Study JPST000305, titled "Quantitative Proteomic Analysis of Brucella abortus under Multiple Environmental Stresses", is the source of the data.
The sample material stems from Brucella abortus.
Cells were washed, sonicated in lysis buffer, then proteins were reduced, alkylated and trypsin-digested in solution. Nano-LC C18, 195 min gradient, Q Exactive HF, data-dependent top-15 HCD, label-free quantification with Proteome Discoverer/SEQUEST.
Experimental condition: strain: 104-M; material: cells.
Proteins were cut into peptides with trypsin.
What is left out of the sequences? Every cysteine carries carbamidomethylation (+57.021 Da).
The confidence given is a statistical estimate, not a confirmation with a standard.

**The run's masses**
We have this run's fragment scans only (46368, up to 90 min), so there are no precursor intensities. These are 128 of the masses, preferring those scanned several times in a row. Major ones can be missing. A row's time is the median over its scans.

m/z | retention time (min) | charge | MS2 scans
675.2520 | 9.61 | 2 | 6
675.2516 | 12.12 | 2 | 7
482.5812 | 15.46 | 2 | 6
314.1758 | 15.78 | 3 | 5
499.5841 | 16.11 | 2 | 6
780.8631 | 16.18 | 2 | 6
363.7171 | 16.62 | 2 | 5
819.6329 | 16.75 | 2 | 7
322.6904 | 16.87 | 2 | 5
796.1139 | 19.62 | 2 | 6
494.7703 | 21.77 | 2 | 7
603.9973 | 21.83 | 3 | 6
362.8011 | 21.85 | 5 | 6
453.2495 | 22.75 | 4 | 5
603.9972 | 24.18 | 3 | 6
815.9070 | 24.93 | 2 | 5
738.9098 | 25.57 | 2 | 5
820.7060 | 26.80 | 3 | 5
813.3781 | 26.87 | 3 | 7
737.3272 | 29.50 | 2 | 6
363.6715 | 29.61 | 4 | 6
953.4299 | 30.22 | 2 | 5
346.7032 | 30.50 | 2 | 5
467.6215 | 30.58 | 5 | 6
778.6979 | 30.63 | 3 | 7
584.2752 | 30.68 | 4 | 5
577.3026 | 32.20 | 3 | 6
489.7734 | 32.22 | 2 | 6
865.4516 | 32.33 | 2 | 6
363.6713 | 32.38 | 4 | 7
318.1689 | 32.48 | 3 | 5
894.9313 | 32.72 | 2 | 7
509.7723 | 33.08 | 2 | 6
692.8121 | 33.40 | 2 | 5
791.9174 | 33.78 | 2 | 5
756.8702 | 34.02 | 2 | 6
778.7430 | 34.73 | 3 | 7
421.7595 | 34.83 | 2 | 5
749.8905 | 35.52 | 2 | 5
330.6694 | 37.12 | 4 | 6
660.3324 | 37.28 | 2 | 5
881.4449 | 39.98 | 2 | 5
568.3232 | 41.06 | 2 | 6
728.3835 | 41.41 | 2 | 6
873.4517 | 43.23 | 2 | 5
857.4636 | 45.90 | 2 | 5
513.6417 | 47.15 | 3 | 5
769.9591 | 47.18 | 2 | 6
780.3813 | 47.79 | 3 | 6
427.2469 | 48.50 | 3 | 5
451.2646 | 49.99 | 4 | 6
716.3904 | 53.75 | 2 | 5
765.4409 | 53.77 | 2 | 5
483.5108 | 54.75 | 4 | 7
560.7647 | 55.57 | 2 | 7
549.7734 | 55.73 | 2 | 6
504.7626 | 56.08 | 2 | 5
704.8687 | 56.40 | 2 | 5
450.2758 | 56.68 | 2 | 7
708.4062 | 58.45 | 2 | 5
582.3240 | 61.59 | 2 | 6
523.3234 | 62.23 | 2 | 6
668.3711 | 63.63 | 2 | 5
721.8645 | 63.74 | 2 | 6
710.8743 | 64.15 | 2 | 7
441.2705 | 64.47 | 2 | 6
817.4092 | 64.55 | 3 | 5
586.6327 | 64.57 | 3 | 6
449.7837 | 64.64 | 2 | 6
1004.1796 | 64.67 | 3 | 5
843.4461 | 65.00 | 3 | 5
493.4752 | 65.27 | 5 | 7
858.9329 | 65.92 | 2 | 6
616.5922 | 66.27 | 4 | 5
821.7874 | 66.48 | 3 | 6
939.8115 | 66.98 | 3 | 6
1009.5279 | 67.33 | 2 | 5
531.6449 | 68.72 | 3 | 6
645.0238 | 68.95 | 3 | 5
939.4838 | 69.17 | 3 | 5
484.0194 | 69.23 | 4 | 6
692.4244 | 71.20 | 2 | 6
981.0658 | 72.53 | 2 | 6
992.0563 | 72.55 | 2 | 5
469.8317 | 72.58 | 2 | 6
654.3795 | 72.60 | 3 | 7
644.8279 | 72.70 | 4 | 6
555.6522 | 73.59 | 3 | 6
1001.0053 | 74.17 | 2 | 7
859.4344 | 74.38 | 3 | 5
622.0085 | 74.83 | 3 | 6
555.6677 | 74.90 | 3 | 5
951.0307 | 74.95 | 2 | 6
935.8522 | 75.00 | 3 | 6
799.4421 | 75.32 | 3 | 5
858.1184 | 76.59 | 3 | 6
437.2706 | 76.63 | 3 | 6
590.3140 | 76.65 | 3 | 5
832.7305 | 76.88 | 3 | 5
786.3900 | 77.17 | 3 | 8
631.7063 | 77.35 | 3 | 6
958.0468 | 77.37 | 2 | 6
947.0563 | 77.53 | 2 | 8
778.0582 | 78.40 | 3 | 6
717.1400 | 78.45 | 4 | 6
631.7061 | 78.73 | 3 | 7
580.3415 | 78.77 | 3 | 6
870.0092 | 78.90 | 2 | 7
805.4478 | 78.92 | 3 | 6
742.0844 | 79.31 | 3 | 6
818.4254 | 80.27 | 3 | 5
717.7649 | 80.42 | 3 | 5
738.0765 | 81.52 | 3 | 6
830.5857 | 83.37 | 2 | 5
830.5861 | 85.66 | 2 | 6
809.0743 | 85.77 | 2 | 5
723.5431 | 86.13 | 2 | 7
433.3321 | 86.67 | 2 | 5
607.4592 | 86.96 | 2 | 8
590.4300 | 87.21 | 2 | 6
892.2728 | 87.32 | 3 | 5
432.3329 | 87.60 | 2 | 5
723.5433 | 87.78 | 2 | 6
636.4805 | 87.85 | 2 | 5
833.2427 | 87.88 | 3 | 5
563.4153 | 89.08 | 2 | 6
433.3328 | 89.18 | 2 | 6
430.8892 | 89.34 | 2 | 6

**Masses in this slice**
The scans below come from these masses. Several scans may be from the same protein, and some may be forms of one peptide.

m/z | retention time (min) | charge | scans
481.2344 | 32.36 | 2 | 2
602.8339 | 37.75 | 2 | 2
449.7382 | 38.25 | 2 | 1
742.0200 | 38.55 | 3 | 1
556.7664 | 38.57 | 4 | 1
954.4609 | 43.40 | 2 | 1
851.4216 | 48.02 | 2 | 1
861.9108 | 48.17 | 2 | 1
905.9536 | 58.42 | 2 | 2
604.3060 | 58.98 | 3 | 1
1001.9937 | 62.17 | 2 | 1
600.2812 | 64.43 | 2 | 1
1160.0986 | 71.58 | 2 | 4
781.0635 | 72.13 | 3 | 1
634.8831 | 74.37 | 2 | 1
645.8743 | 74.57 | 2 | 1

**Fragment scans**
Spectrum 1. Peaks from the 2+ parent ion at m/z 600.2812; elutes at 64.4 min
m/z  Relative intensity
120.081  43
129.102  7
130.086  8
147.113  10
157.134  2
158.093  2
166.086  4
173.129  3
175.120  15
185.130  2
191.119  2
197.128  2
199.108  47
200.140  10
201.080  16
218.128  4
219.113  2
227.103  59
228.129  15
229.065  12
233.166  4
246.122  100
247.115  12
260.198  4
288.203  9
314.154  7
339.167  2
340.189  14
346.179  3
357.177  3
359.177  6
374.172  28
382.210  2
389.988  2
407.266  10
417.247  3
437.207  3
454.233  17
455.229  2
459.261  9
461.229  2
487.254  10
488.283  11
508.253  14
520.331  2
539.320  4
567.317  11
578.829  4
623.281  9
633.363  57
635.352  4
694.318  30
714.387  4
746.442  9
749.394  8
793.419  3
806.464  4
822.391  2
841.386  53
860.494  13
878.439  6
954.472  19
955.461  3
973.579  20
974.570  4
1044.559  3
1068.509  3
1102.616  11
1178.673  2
Best match: MNIFADFDAR (0.99)
Source protein: Arginine--tRNA ligase (argS, Q57DN0)
Assigned peaks: y(7) 841.386 | imm F 120.081 | y(6) 694.318 | y(8) 954.472 | y(1) 175.120 | y(4) 508.253 | b(2)-NH3 229.065 | y(5) 623.281 | b(3) 359.177 | y(9) 1068.509 | y(1)-NH3 158.093

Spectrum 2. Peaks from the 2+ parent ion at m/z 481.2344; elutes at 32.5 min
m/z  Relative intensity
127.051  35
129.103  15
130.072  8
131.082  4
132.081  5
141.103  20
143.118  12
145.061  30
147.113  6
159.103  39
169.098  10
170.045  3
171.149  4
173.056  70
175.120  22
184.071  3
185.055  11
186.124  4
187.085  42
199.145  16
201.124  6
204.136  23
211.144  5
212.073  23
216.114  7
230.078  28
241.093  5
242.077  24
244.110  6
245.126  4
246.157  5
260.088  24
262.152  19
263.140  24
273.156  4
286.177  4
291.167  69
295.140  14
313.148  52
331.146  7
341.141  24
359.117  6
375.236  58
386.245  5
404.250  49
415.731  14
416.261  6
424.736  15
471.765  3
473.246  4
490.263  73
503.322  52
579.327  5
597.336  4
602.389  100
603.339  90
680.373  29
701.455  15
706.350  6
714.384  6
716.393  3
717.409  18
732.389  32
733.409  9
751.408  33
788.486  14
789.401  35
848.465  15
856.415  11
Best match: DGGELDLSR (0.99)
Source protein: Arginine--tRNA ligase (argS, Q57DN0)
Assigned peaks: y(4) 490.263 | b(2) 173.056 | y(3) 375.236 | y(6) 732.389 | a(2) 145.061 | b(3) 230.078 | y(1) 175.120 | y(2) 262.152 | y(6)-H2O 714.384 | b(4) 359.117 | y(2)-NH3 245.126
Apparently also in the isolation window: GDSVVVLSGK (2+), giving y(1) 147.113 | y(2) 204.136 | b(3) 260.088 | y(3) 291.167 | y(4) 404.250 | y(5) 503.322 | y(6) 602.389 | y(7) 701.455 | y(8) 788.486

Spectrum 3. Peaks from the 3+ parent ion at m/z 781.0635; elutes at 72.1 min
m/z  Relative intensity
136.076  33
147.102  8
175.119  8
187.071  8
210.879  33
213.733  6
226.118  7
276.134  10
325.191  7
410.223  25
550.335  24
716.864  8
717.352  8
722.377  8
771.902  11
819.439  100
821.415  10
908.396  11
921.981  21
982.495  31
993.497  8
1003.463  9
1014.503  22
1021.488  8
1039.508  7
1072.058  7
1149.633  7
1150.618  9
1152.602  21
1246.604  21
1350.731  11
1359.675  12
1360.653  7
Best match: EALGESIGEIPAGLYPGDYLVR, carrying a sodium ion in place of a proton (+21.982 Da) at an undetermined site (0.90)
Source protein: Arginine--tRNA ligase (argS, Q57DN0)
Assigned peaks: y(7) 819.439 | imm Y 136.076 | y(8) 982.495 | y(7) 2+ 410.223 | y(4) 550.335 | y(19) 2+ 1014.503 | y(10) 1152.602 | b(13) 1246.604 | b(14) 1359.675 | b(9) 908.396 | y(15) 2+ 821.415 | b(10)-H2O 1003.463 | y(1) 175.119 | b(10) 1021.488 | GE internal 187.071 | y(6) 722.377 | PAG internal 226.118

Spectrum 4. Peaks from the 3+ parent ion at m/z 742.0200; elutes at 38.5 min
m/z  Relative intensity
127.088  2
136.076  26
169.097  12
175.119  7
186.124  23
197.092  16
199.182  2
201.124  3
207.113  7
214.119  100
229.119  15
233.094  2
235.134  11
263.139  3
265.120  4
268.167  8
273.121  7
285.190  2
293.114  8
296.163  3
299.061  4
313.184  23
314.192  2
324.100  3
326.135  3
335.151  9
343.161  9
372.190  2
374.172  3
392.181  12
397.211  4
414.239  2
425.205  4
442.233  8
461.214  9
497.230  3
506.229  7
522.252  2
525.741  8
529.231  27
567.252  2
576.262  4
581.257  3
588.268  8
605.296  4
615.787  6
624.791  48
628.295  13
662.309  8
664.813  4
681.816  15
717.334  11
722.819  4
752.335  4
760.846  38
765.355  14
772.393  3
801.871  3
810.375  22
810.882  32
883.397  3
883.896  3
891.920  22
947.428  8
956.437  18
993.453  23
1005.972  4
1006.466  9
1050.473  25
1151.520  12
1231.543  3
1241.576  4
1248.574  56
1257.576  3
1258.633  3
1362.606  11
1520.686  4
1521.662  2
Best match: VNVEYVSANPTGPMHVGHCR (0.99)
Source protein: Arginine--tRNA ligase (argS, Q57DN0)
Assigned peaks: b(2) 214.119 | y(11) 1248.574 | y(11) 2+ 624.791 | y(14) 2+ 760.846 | y(15) 2+ 13C 810.882 | y(4) 529.231 | imm Y 136.076 | y(9) 1050.473 | b(3) 313.184 | y(8) 993.453 | a(2) 186.124 | y(15) 2+ 810.375 | y(16) 2+ 891.920 | y(17) 2+ 956.437 | b(2)-NH3 197.092 | VE internal 229.119 | y(12) 2+ 681.816 | y(6) 765.355 | y(5) 628.295 | y(10) 1151.520 | VEY internal 392.181 | y(12) 1362.606 | y(13) 2+ 717.334 | y(2) 335.151 | NVE internal 343.161 | y(9) 2+ 525.741 | EY internal 293.114 | b(5)-NH3 588.268 | y(17)-H2O 2+ 947.428 | b(4) 442.233 | NVEY internal 506.229 | SAN internal 273.121 | y(1) 175.119 | y(11)-H2O 2+ 615.787 | b(4)-NH3 425.205 | y(14)-NH3 2+ 752.335 | y(14) 1520.686 | b(5) 605.296 | y(4) 2+ 265.120 | y(10) 2+ 576.262 | y(18) 2+ 1005.972 | y(11)-NH3 1231.543 | y(16)-NH3 2+ 13C 883.896 | YV internal 263.139 | VEY-H2O internal 374.172 | VE-CO internal 201.124 | y(15)-NH3 2+ 801.871 | b(3)-NH3 296.163 | y(16)-NH3 2+ 883.397 | y(8) 2+ 497.230 | VSAN internal 372.190 | y(10)-H2O 2+ 567.252 | a(3) 285.190 | PMHVG internal 522.252

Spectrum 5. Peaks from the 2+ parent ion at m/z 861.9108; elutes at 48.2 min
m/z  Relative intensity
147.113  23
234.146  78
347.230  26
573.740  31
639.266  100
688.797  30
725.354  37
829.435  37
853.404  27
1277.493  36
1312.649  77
Best match: DASHGDIATNAAMVLSK, carrying a sodium ion in place of a proton (+21.982 Da) at an undetermined site (0.40) / something else (0.60)
Source protein: Arginine--tRNA ligase (argS, Q57DN0), if the peptide is right
Assigned peaks: b(13) 2+ 639.266 | y(2) 234.146 | y(13) 1312.649 | y(14) 2+ 725.354 | b(12) 2+ 573.740 | b(14) 2+ 688.797 | precursor-NH3 2+ 853.404 | y(3) 347.230 | y(1) 147.113

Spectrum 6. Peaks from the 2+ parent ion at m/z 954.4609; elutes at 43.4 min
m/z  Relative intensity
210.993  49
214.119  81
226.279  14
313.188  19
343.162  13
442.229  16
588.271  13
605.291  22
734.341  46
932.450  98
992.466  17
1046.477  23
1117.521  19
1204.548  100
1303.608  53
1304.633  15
Relative to scan 4, the neutral mass is about 316.13 Da lighter. Shared peaks include that scan's b(2), b(3), b(4) and b(5). Moved by the same mass: scan 4's y(9) to 734.341 (y(7) here), y(11) to 932.450 (y(9) here), y(12) to 1046.477 (y(10) here), y(14) to 1204.548 (y(12) here).
Best match: VNVEYVSANPTGPMHVGH (0.99)
Source protein: Arginine--tRNA ligase (argS, Q57DN0)
Assigned peaks: y(12) 1204.548 | y(9) 932.450 | b(2) 214.119 | y(13) 1303.608 | y(7) 734.341 | y(10) 1046.477 | b(5) 605.291 | y(11) 1117.521 | b(3) 313.188 | b(4) 442.229 | NVE internal 343.162 | b(5)-NH3 588.271

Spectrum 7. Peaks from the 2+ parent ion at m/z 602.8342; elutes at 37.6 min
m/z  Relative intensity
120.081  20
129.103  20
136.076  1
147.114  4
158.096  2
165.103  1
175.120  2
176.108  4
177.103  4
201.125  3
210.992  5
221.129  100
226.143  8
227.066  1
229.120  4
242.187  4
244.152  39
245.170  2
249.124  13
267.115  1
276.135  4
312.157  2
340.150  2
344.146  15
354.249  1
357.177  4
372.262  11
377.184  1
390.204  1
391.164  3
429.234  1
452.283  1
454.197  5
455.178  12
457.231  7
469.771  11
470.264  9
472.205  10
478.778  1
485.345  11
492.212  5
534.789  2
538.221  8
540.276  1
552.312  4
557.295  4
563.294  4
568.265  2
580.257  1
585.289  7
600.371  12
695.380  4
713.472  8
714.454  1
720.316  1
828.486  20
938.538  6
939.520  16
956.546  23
Best match: TFQDIDLKPK (0.99)
Source protein: Arginine--tRNA ligase (argS, Q57DN0)
Assigned peaks: a(2) 221.129 | y(8) 956.546 | y(7) 828.486 | y(1)-H2O 129.103 | imm F 120.081 | y(8)-NH3 939.520 | DID internal 344.146 | b(2) 249.124 | y(5) 600.371 | y(4) 485.345 | y(8)-H2O 2+ 469.771 | y(3) 372.262 | QDID internal 472.205 | y(8)-NH3 2+ 470.264 | DIDL internal 457.231 | y(8)-H2O 938.538 | b(4) 492.212 | FQ internal 276.135 | DI internal 229.120 | LK internal 242.187 | y(1) 147.114 | QDI internal 357.177 | y(9) 2+ 552.312 | DI-CO internal 201.125 | FQD internal 391.164 | y(3)-H2O 354.249 | y(8) 2+ 478.778 | b(6) 720.316 | b(3) 377.184

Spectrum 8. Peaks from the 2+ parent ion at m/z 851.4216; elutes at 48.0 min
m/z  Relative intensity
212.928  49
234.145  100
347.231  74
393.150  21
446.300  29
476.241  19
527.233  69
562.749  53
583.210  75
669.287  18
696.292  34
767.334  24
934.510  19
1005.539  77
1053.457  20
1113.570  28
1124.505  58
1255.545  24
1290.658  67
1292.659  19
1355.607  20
Best match: DASHGDIATNAAMVLSK with an M+1 precursor (0.99)
Source protein: Arginine--tRNA ligase (argS, Q57DN0)
Assigned peaks: y(2) 234.145 | y(10) 1005.539 | b(6) 583.210 | y(3) 347.231 | b(11) 2+ 527.233 | y(13) 1290.658 | b(12) 1124.505 | b(12) 2+ 562.749 | b(7) 696.292 | y(4) 446.300 | b(13) 1255.545 | b(8) 767.334 | b(4)-H2O 393.150 | b(11) 1053.457 | y(9) 934.510 | b(14)-NH3 2+ 669.287

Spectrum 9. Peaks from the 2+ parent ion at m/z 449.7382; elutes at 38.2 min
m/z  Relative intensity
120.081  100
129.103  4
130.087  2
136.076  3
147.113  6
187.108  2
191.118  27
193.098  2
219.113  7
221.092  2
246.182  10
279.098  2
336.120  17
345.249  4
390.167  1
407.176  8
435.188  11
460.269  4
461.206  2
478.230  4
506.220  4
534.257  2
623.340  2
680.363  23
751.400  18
Best match: FAGYDVVK (0.99)
Source protein: Arginine--tRNA ligase (argS, Q57DN0)
Assigned peaks: imm F 120.081 | a(2) 191.118 | y(6) 680.363 | y(7) 751.400 | GYD internal 336.120 | GYDV internal 435.188 | y(2) 246.182 | b(2) 219.113 | y(1) 147.113 | y(3) 345.249 | y(1)-H2O 129.103 | imm Y 136.076 | y(1)-NH3 130.087 | GY internal 221.092 | y(5) 623.340 | GY-CO internal 193.098 | YD internal 279.098

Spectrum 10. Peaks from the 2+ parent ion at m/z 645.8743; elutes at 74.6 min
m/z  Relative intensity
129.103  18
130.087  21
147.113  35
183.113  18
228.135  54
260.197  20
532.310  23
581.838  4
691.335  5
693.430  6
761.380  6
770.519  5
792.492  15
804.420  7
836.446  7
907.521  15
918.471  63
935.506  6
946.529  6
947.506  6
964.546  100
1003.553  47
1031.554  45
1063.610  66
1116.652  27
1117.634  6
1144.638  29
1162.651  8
Best match: GAVVGDVLANLLK, carrying a sodium ion in place of a proton (+21.982 Da) at an undetermined site (0.90)
Source protein: Arginine--tRNA ligase (argS, Q57DN0)
Assigned peaks: y(9) 964.546 | y(10) 1063.610 | b(10) 918.471 | b(3) 228.135 | a(11) 1003.553 | b(11) 1031.554 | y(1) 147.113 | b(12) 1144.638 | y(10) 2+ 532.310 | y(1)-NH3 130.087 | y(2) 260.197 | y(1)-H2O 129.103 | y(8) 907.521 | b(9) 804.420 | y(9)-H2O 946.529 | y(9)-NH3 947.506 | y(7) 770.519 | y(11) 2+ 581.838

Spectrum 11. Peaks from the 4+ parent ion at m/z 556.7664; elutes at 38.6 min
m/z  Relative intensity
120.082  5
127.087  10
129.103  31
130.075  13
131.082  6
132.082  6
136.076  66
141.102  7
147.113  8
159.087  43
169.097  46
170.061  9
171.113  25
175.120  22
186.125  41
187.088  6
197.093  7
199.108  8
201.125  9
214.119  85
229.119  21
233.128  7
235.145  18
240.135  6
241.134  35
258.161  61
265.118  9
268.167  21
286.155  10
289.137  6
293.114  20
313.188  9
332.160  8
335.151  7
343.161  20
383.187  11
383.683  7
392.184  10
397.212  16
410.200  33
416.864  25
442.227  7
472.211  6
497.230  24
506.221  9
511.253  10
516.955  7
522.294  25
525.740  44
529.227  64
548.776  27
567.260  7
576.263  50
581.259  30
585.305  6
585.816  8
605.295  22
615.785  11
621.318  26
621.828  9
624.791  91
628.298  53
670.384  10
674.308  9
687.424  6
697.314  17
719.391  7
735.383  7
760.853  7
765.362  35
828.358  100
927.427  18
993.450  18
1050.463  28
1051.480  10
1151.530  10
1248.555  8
Same neutral mass as scan 4, in a different charge state and at about the same time. The peaks in common include scan 4's y(8) 2+, y(9), y(9) 2+, y(10), y(10) 2+, y(11), y(11) 2+ and y(14) 2+.
Best match: VNVEYVSANPTGPMHVGHCR (0.99)
Source protein: Arginine--tRNA ligase (argS, Q57DN0)
Assigned peaks: y(11) 2+ 624.791 | b(2) 214.119 | imm Y 136.076 | y(4) 529.227 | y(5) 628.298 | y(10) 2+ 576.263 | y(9) 2+ 525.740 | a(2) 186.125 | y(6) 765.362 | y(9) 1050.463 | PT-CO internal 171.113 | y(11) 3+ 416.864 | y(8) 2+ 497.230 | y(1) 175.120 | b(5) 605.295 | VE internal 229.119 | NVE internal 343.161 | EY internal 293.114 | y(8) 993.450 | y(11)-H2O 2+ 615.785 | y(6) 2+ 383.187 | y(10) 1151.530 | VEY internal 392.184 | y(4) 2+ 265.118 | b(3) 313.188 | VE-CO internal 201.125 | y(11) 1248.555 | PT internal 199.108 | y(2) 335.151 | y(14) 2+ 760.853 | b(2)-NH3 197.093 | b(4) 442.227 | y(10)-H2O 2+ 567.260 | y(3) 472.211

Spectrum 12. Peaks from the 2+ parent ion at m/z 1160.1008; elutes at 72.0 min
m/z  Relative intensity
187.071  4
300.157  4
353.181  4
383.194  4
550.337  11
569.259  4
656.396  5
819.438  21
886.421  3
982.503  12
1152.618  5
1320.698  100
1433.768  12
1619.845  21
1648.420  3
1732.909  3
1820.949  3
Relative to scan 3, this peptide measures about 21.98 Da lighter. Recurring here: scan 3's y(4), y(7), y(8) and y(10). Shifted by that mass: that scan's b(9) to 886.421.
Best match: EALGESIGEIPAGLYPGDYLVR (0.90)
Source protein: Arginine--tRNA ligase (argS, Q57DN0)
Assigned peaks: y(12) 1320.698 | y(7) 819.438 | y(15) 1619.845 | y(8) 982.503 | y(4) 550.337 | y(10) 1152.618 | LGE internal 300.157 | b(6)-H2O 569.259 | GE internal 187.071 | b(4)-H2O 353.181 | b(9) 886.421

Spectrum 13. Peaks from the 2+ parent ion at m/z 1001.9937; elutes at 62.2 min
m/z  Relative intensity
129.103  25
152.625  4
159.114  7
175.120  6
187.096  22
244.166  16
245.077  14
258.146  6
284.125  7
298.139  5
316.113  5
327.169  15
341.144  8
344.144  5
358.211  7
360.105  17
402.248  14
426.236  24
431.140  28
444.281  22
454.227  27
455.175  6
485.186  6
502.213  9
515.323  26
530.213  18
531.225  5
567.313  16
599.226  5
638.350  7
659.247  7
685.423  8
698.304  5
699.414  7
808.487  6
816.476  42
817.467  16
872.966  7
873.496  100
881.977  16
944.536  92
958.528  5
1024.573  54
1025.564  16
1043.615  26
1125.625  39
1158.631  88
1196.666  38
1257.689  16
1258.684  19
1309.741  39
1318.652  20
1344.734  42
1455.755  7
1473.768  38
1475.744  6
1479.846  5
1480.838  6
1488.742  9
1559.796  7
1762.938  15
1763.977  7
Best match: ADEDVESVDVAGPGFINLR (0.99)
Source protein: Arginine--tRNA ligase (argS, Q57DN0)
Assigned peaks: y(8) 873.496 | y(9) 944.536 | y(11) 1158.631 | y(13) 1344.734 | y(7) 816.476 | y(14) 1473.768 | b(4) 431.140 | y(4) 515.323 | y(10) 1043.615 | y(12) 13C 1258.684 | b(5) 530.213 | DED internal 360.105 | y(12) 1257.689 | y(3) 402.248 | DE internal 245.077 | a(5) 502.213 | b(6) 659.247 | y(14)-H2O 1455.755 | y(1) 175.120 | b(3) 316.113 | EDV internal 344.144
Apparently also in the isolation window: LKPDAGILATPIDIVENPK (2+), giving y(2) 244.166 | y(3) 358.211 | y(9) 1024.573 | y(10) 1125.625 | y(12) 1309.741 | y(14) 1479.846

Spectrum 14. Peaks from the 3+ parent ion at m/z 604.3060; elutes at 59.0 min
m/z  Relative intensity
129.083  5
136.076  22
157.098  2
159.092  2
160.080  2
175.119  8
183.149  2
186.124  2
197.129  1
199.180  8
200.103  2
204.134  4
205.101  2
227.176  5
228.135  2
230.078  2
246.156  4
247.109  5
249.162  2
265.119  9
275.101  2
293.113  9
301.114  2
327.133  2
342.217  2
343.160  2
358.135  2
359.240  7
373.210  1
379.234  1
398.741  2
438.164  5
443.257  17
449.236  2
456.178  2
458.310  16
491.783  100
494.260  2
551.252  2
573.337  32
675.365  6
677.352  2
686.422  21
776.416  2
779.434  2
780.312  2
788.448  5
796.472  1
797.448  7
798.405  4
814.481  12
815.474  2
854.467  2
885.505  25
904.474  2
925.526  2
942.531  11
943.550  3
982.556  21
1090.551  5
Best match: EYYINDAGAQIDVLAR (0.99)
Source protein: Arginine--tRNA ligase (argS, Q57DN0)
Assigned peaks: y(5) 573.337 | y(8) 885.505 | imm Y 136.076 | y(6) 686.422 | y(8) 2+ 443.257 | y(4) 458.310 | y(7) 814.481 | y(9) 942.531 | a(2) 265.119 | b(2) 293.113 | y(1) 175.119 | y(7)-NH3 797.448 | y(3) 359.240 | b(3)-H2O 438.164 | y(2) 246.156 | y(7)-H2O 2+ 398.741 | b(3) 456.178 | NDA internal 301.114 | ND internal 230.078 | NDAG internal 358.135 | IN internal 228.135 | b(6)-H2O 780.312 | YY internal 327.133 | y(3)-NH3 342.217 | y(9)-NH3 925.526 | AQ internal 200.103 | b(4)-H2O 551.252 | IND internal 343.160 | b(2)-H2O 275.101 | y(7)-H2O 796.472
Apparently also in the isolation window: MTEYVVWQVLDHHR (3+), giving y(3) 449.236 | y(5) 677.352 | y(6) 776.416 | y(7) 904.474 | y(8) 1090.551

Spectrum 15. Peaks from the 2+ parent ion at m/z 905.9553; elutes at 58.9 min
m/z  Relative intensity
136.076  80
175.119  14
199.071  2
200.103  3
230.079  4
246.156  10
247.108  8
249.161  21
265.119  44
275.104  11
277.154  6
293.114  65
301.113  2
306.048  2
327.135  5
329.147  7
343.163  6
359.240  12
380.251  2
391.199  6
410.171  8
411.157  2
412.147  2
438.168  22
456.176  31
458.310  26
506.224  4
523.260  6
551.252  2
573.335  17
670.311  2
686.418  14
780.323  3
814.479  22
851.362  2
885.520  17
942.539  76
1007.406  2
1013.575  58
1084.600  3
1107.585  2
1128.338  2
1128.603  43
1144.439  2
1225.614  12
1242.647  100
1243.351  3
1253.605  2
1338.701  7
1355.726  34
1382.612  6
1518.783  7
Same neutral mass as scan 14, in a different charge state and at about the same time. Shared peaks include that scan's y(2), y(3), y(4), y(5), y(6), y(7), y(8) and y(9).
Best match: EYYINDAGAQIDVLAR (0.99)
Source protein: Arginine--tRNA ligase (argS, Q57DN0)
Assigned peaks: y(12) 1242.647 | imm Y 136.076 | y(9) 942.539 | b(2) 293.114 | y(10) 1013.575 | a(2) 265.119 | y(11) 1128.603 | y(13) 1355.726 | b(3) 456.176 | y(4) 458.310 | y(7) 814.479 | b(3)-H2O 438.168 | YI-CO internal 249.161 | y(5) 573.335 | y(8) 885.520 | y(1) 175.119 | y(6) 686.418 | y(12)-NH3 1225.614 | y(3) 359.240 | b(2)-H2O 275.104 | y(2) 246.156 | y(13)-NH3 1338.701 | y(14) 1518.783 | IND internal 343.163 | YI internal 277.154 | YIN internal 391.199 | YY internal 327.135 | ND internal 230.079 | YIND internal 506.224 | AQ internal 200.103 | b(6)-H2O 780.323 | NDA internal 301.113 | b(7)-H2O 851.362 | b(4)-H2O 551.252

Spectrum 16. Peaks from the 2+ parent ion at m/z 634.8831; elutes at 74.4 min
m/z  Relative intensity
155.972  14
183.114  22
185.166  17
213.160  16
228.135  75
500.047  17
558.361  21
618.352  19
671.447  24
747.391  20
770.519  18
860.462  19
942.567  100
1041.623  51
Against scan 10, the neutral mass is about 21.98 Da lighter. Recurring here: scan 10's b(3) and y(7). Shifted by that mass: that scan's y(9) to 942.567, y(10) to 1041.623.
Best match: GAVVGDVLANLLK (0.90)
Source protein: Arginine--tRNA ligase (argS, Q57DN0)
Assigned peaks: y(9) 942.567 | b(3) 228.135 | y(10) 1041.623 | y(6) 671.447 | y(5) 558.361 | y(7) 770.519 | VL-CO internal 185.166 | VL internal 213.160

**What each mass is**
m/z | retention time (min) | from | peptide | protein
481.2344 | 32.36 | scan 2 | DGGELDLSR | argS
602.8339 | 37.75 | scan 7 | TFQDIDLKPK | argS
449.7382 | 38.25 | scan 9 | FAGYDVVK | argS
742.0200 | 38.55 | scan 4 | VNVEYVSANPTGPMHVGHCR | argS
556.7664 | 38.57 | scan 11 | VNVEYVSANPTGPMHVGHCR | argS
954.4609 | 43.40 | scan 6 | VNVEYVSANPTGPMHVGH | argS
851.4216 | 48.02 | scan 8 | DASHGDIATNAAMVLSK with an M+1 precursor | argS
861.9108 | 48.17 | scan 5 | DASHGDIATNAAMVLSK plus a sodium ion in place of a proton (+21.982 Da), site not determined (only a guess) | argS, if the peptide is right
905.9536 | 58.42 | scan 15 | EYYINDAGAQIDVLAR | argS
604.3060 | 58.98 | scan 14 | EYYINDAGAQIDVLAR | argS
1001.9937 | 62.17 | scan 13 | ADEDVESVDVAGPGFINLR | argS
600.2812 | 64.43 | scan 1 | MNIFADFDAR | argS
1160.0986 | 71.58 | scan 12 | EALGESIGEIPAGLYPGDYLVR | argS
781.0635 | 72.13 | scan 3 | EALGESIGEIPAGLYPGDYLVR + a sodium ion in place of a proton (+21.982 Da) (site open) | argS
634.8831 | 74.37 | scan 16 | GAVVGDVLANLLK | argS
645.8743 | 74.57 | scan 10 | GAVVGDVLANLLK with a sodium ion in place of a proton (+21.982 Da) (unlocalised) | argS

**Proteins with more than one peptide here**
- Scans 1, 2, 3, 4, 6, 7, 8, 9, 10, 11, 12, 13, 14, 15 and 16: 11 peptides of Arginine--tRNA ligase (argS, Q57DN0). These scans cover residues 1-10, 14-32, 40-56, 75-93, 124-180 and 188-209 of its 585 residues. Scan 5 may belong here too.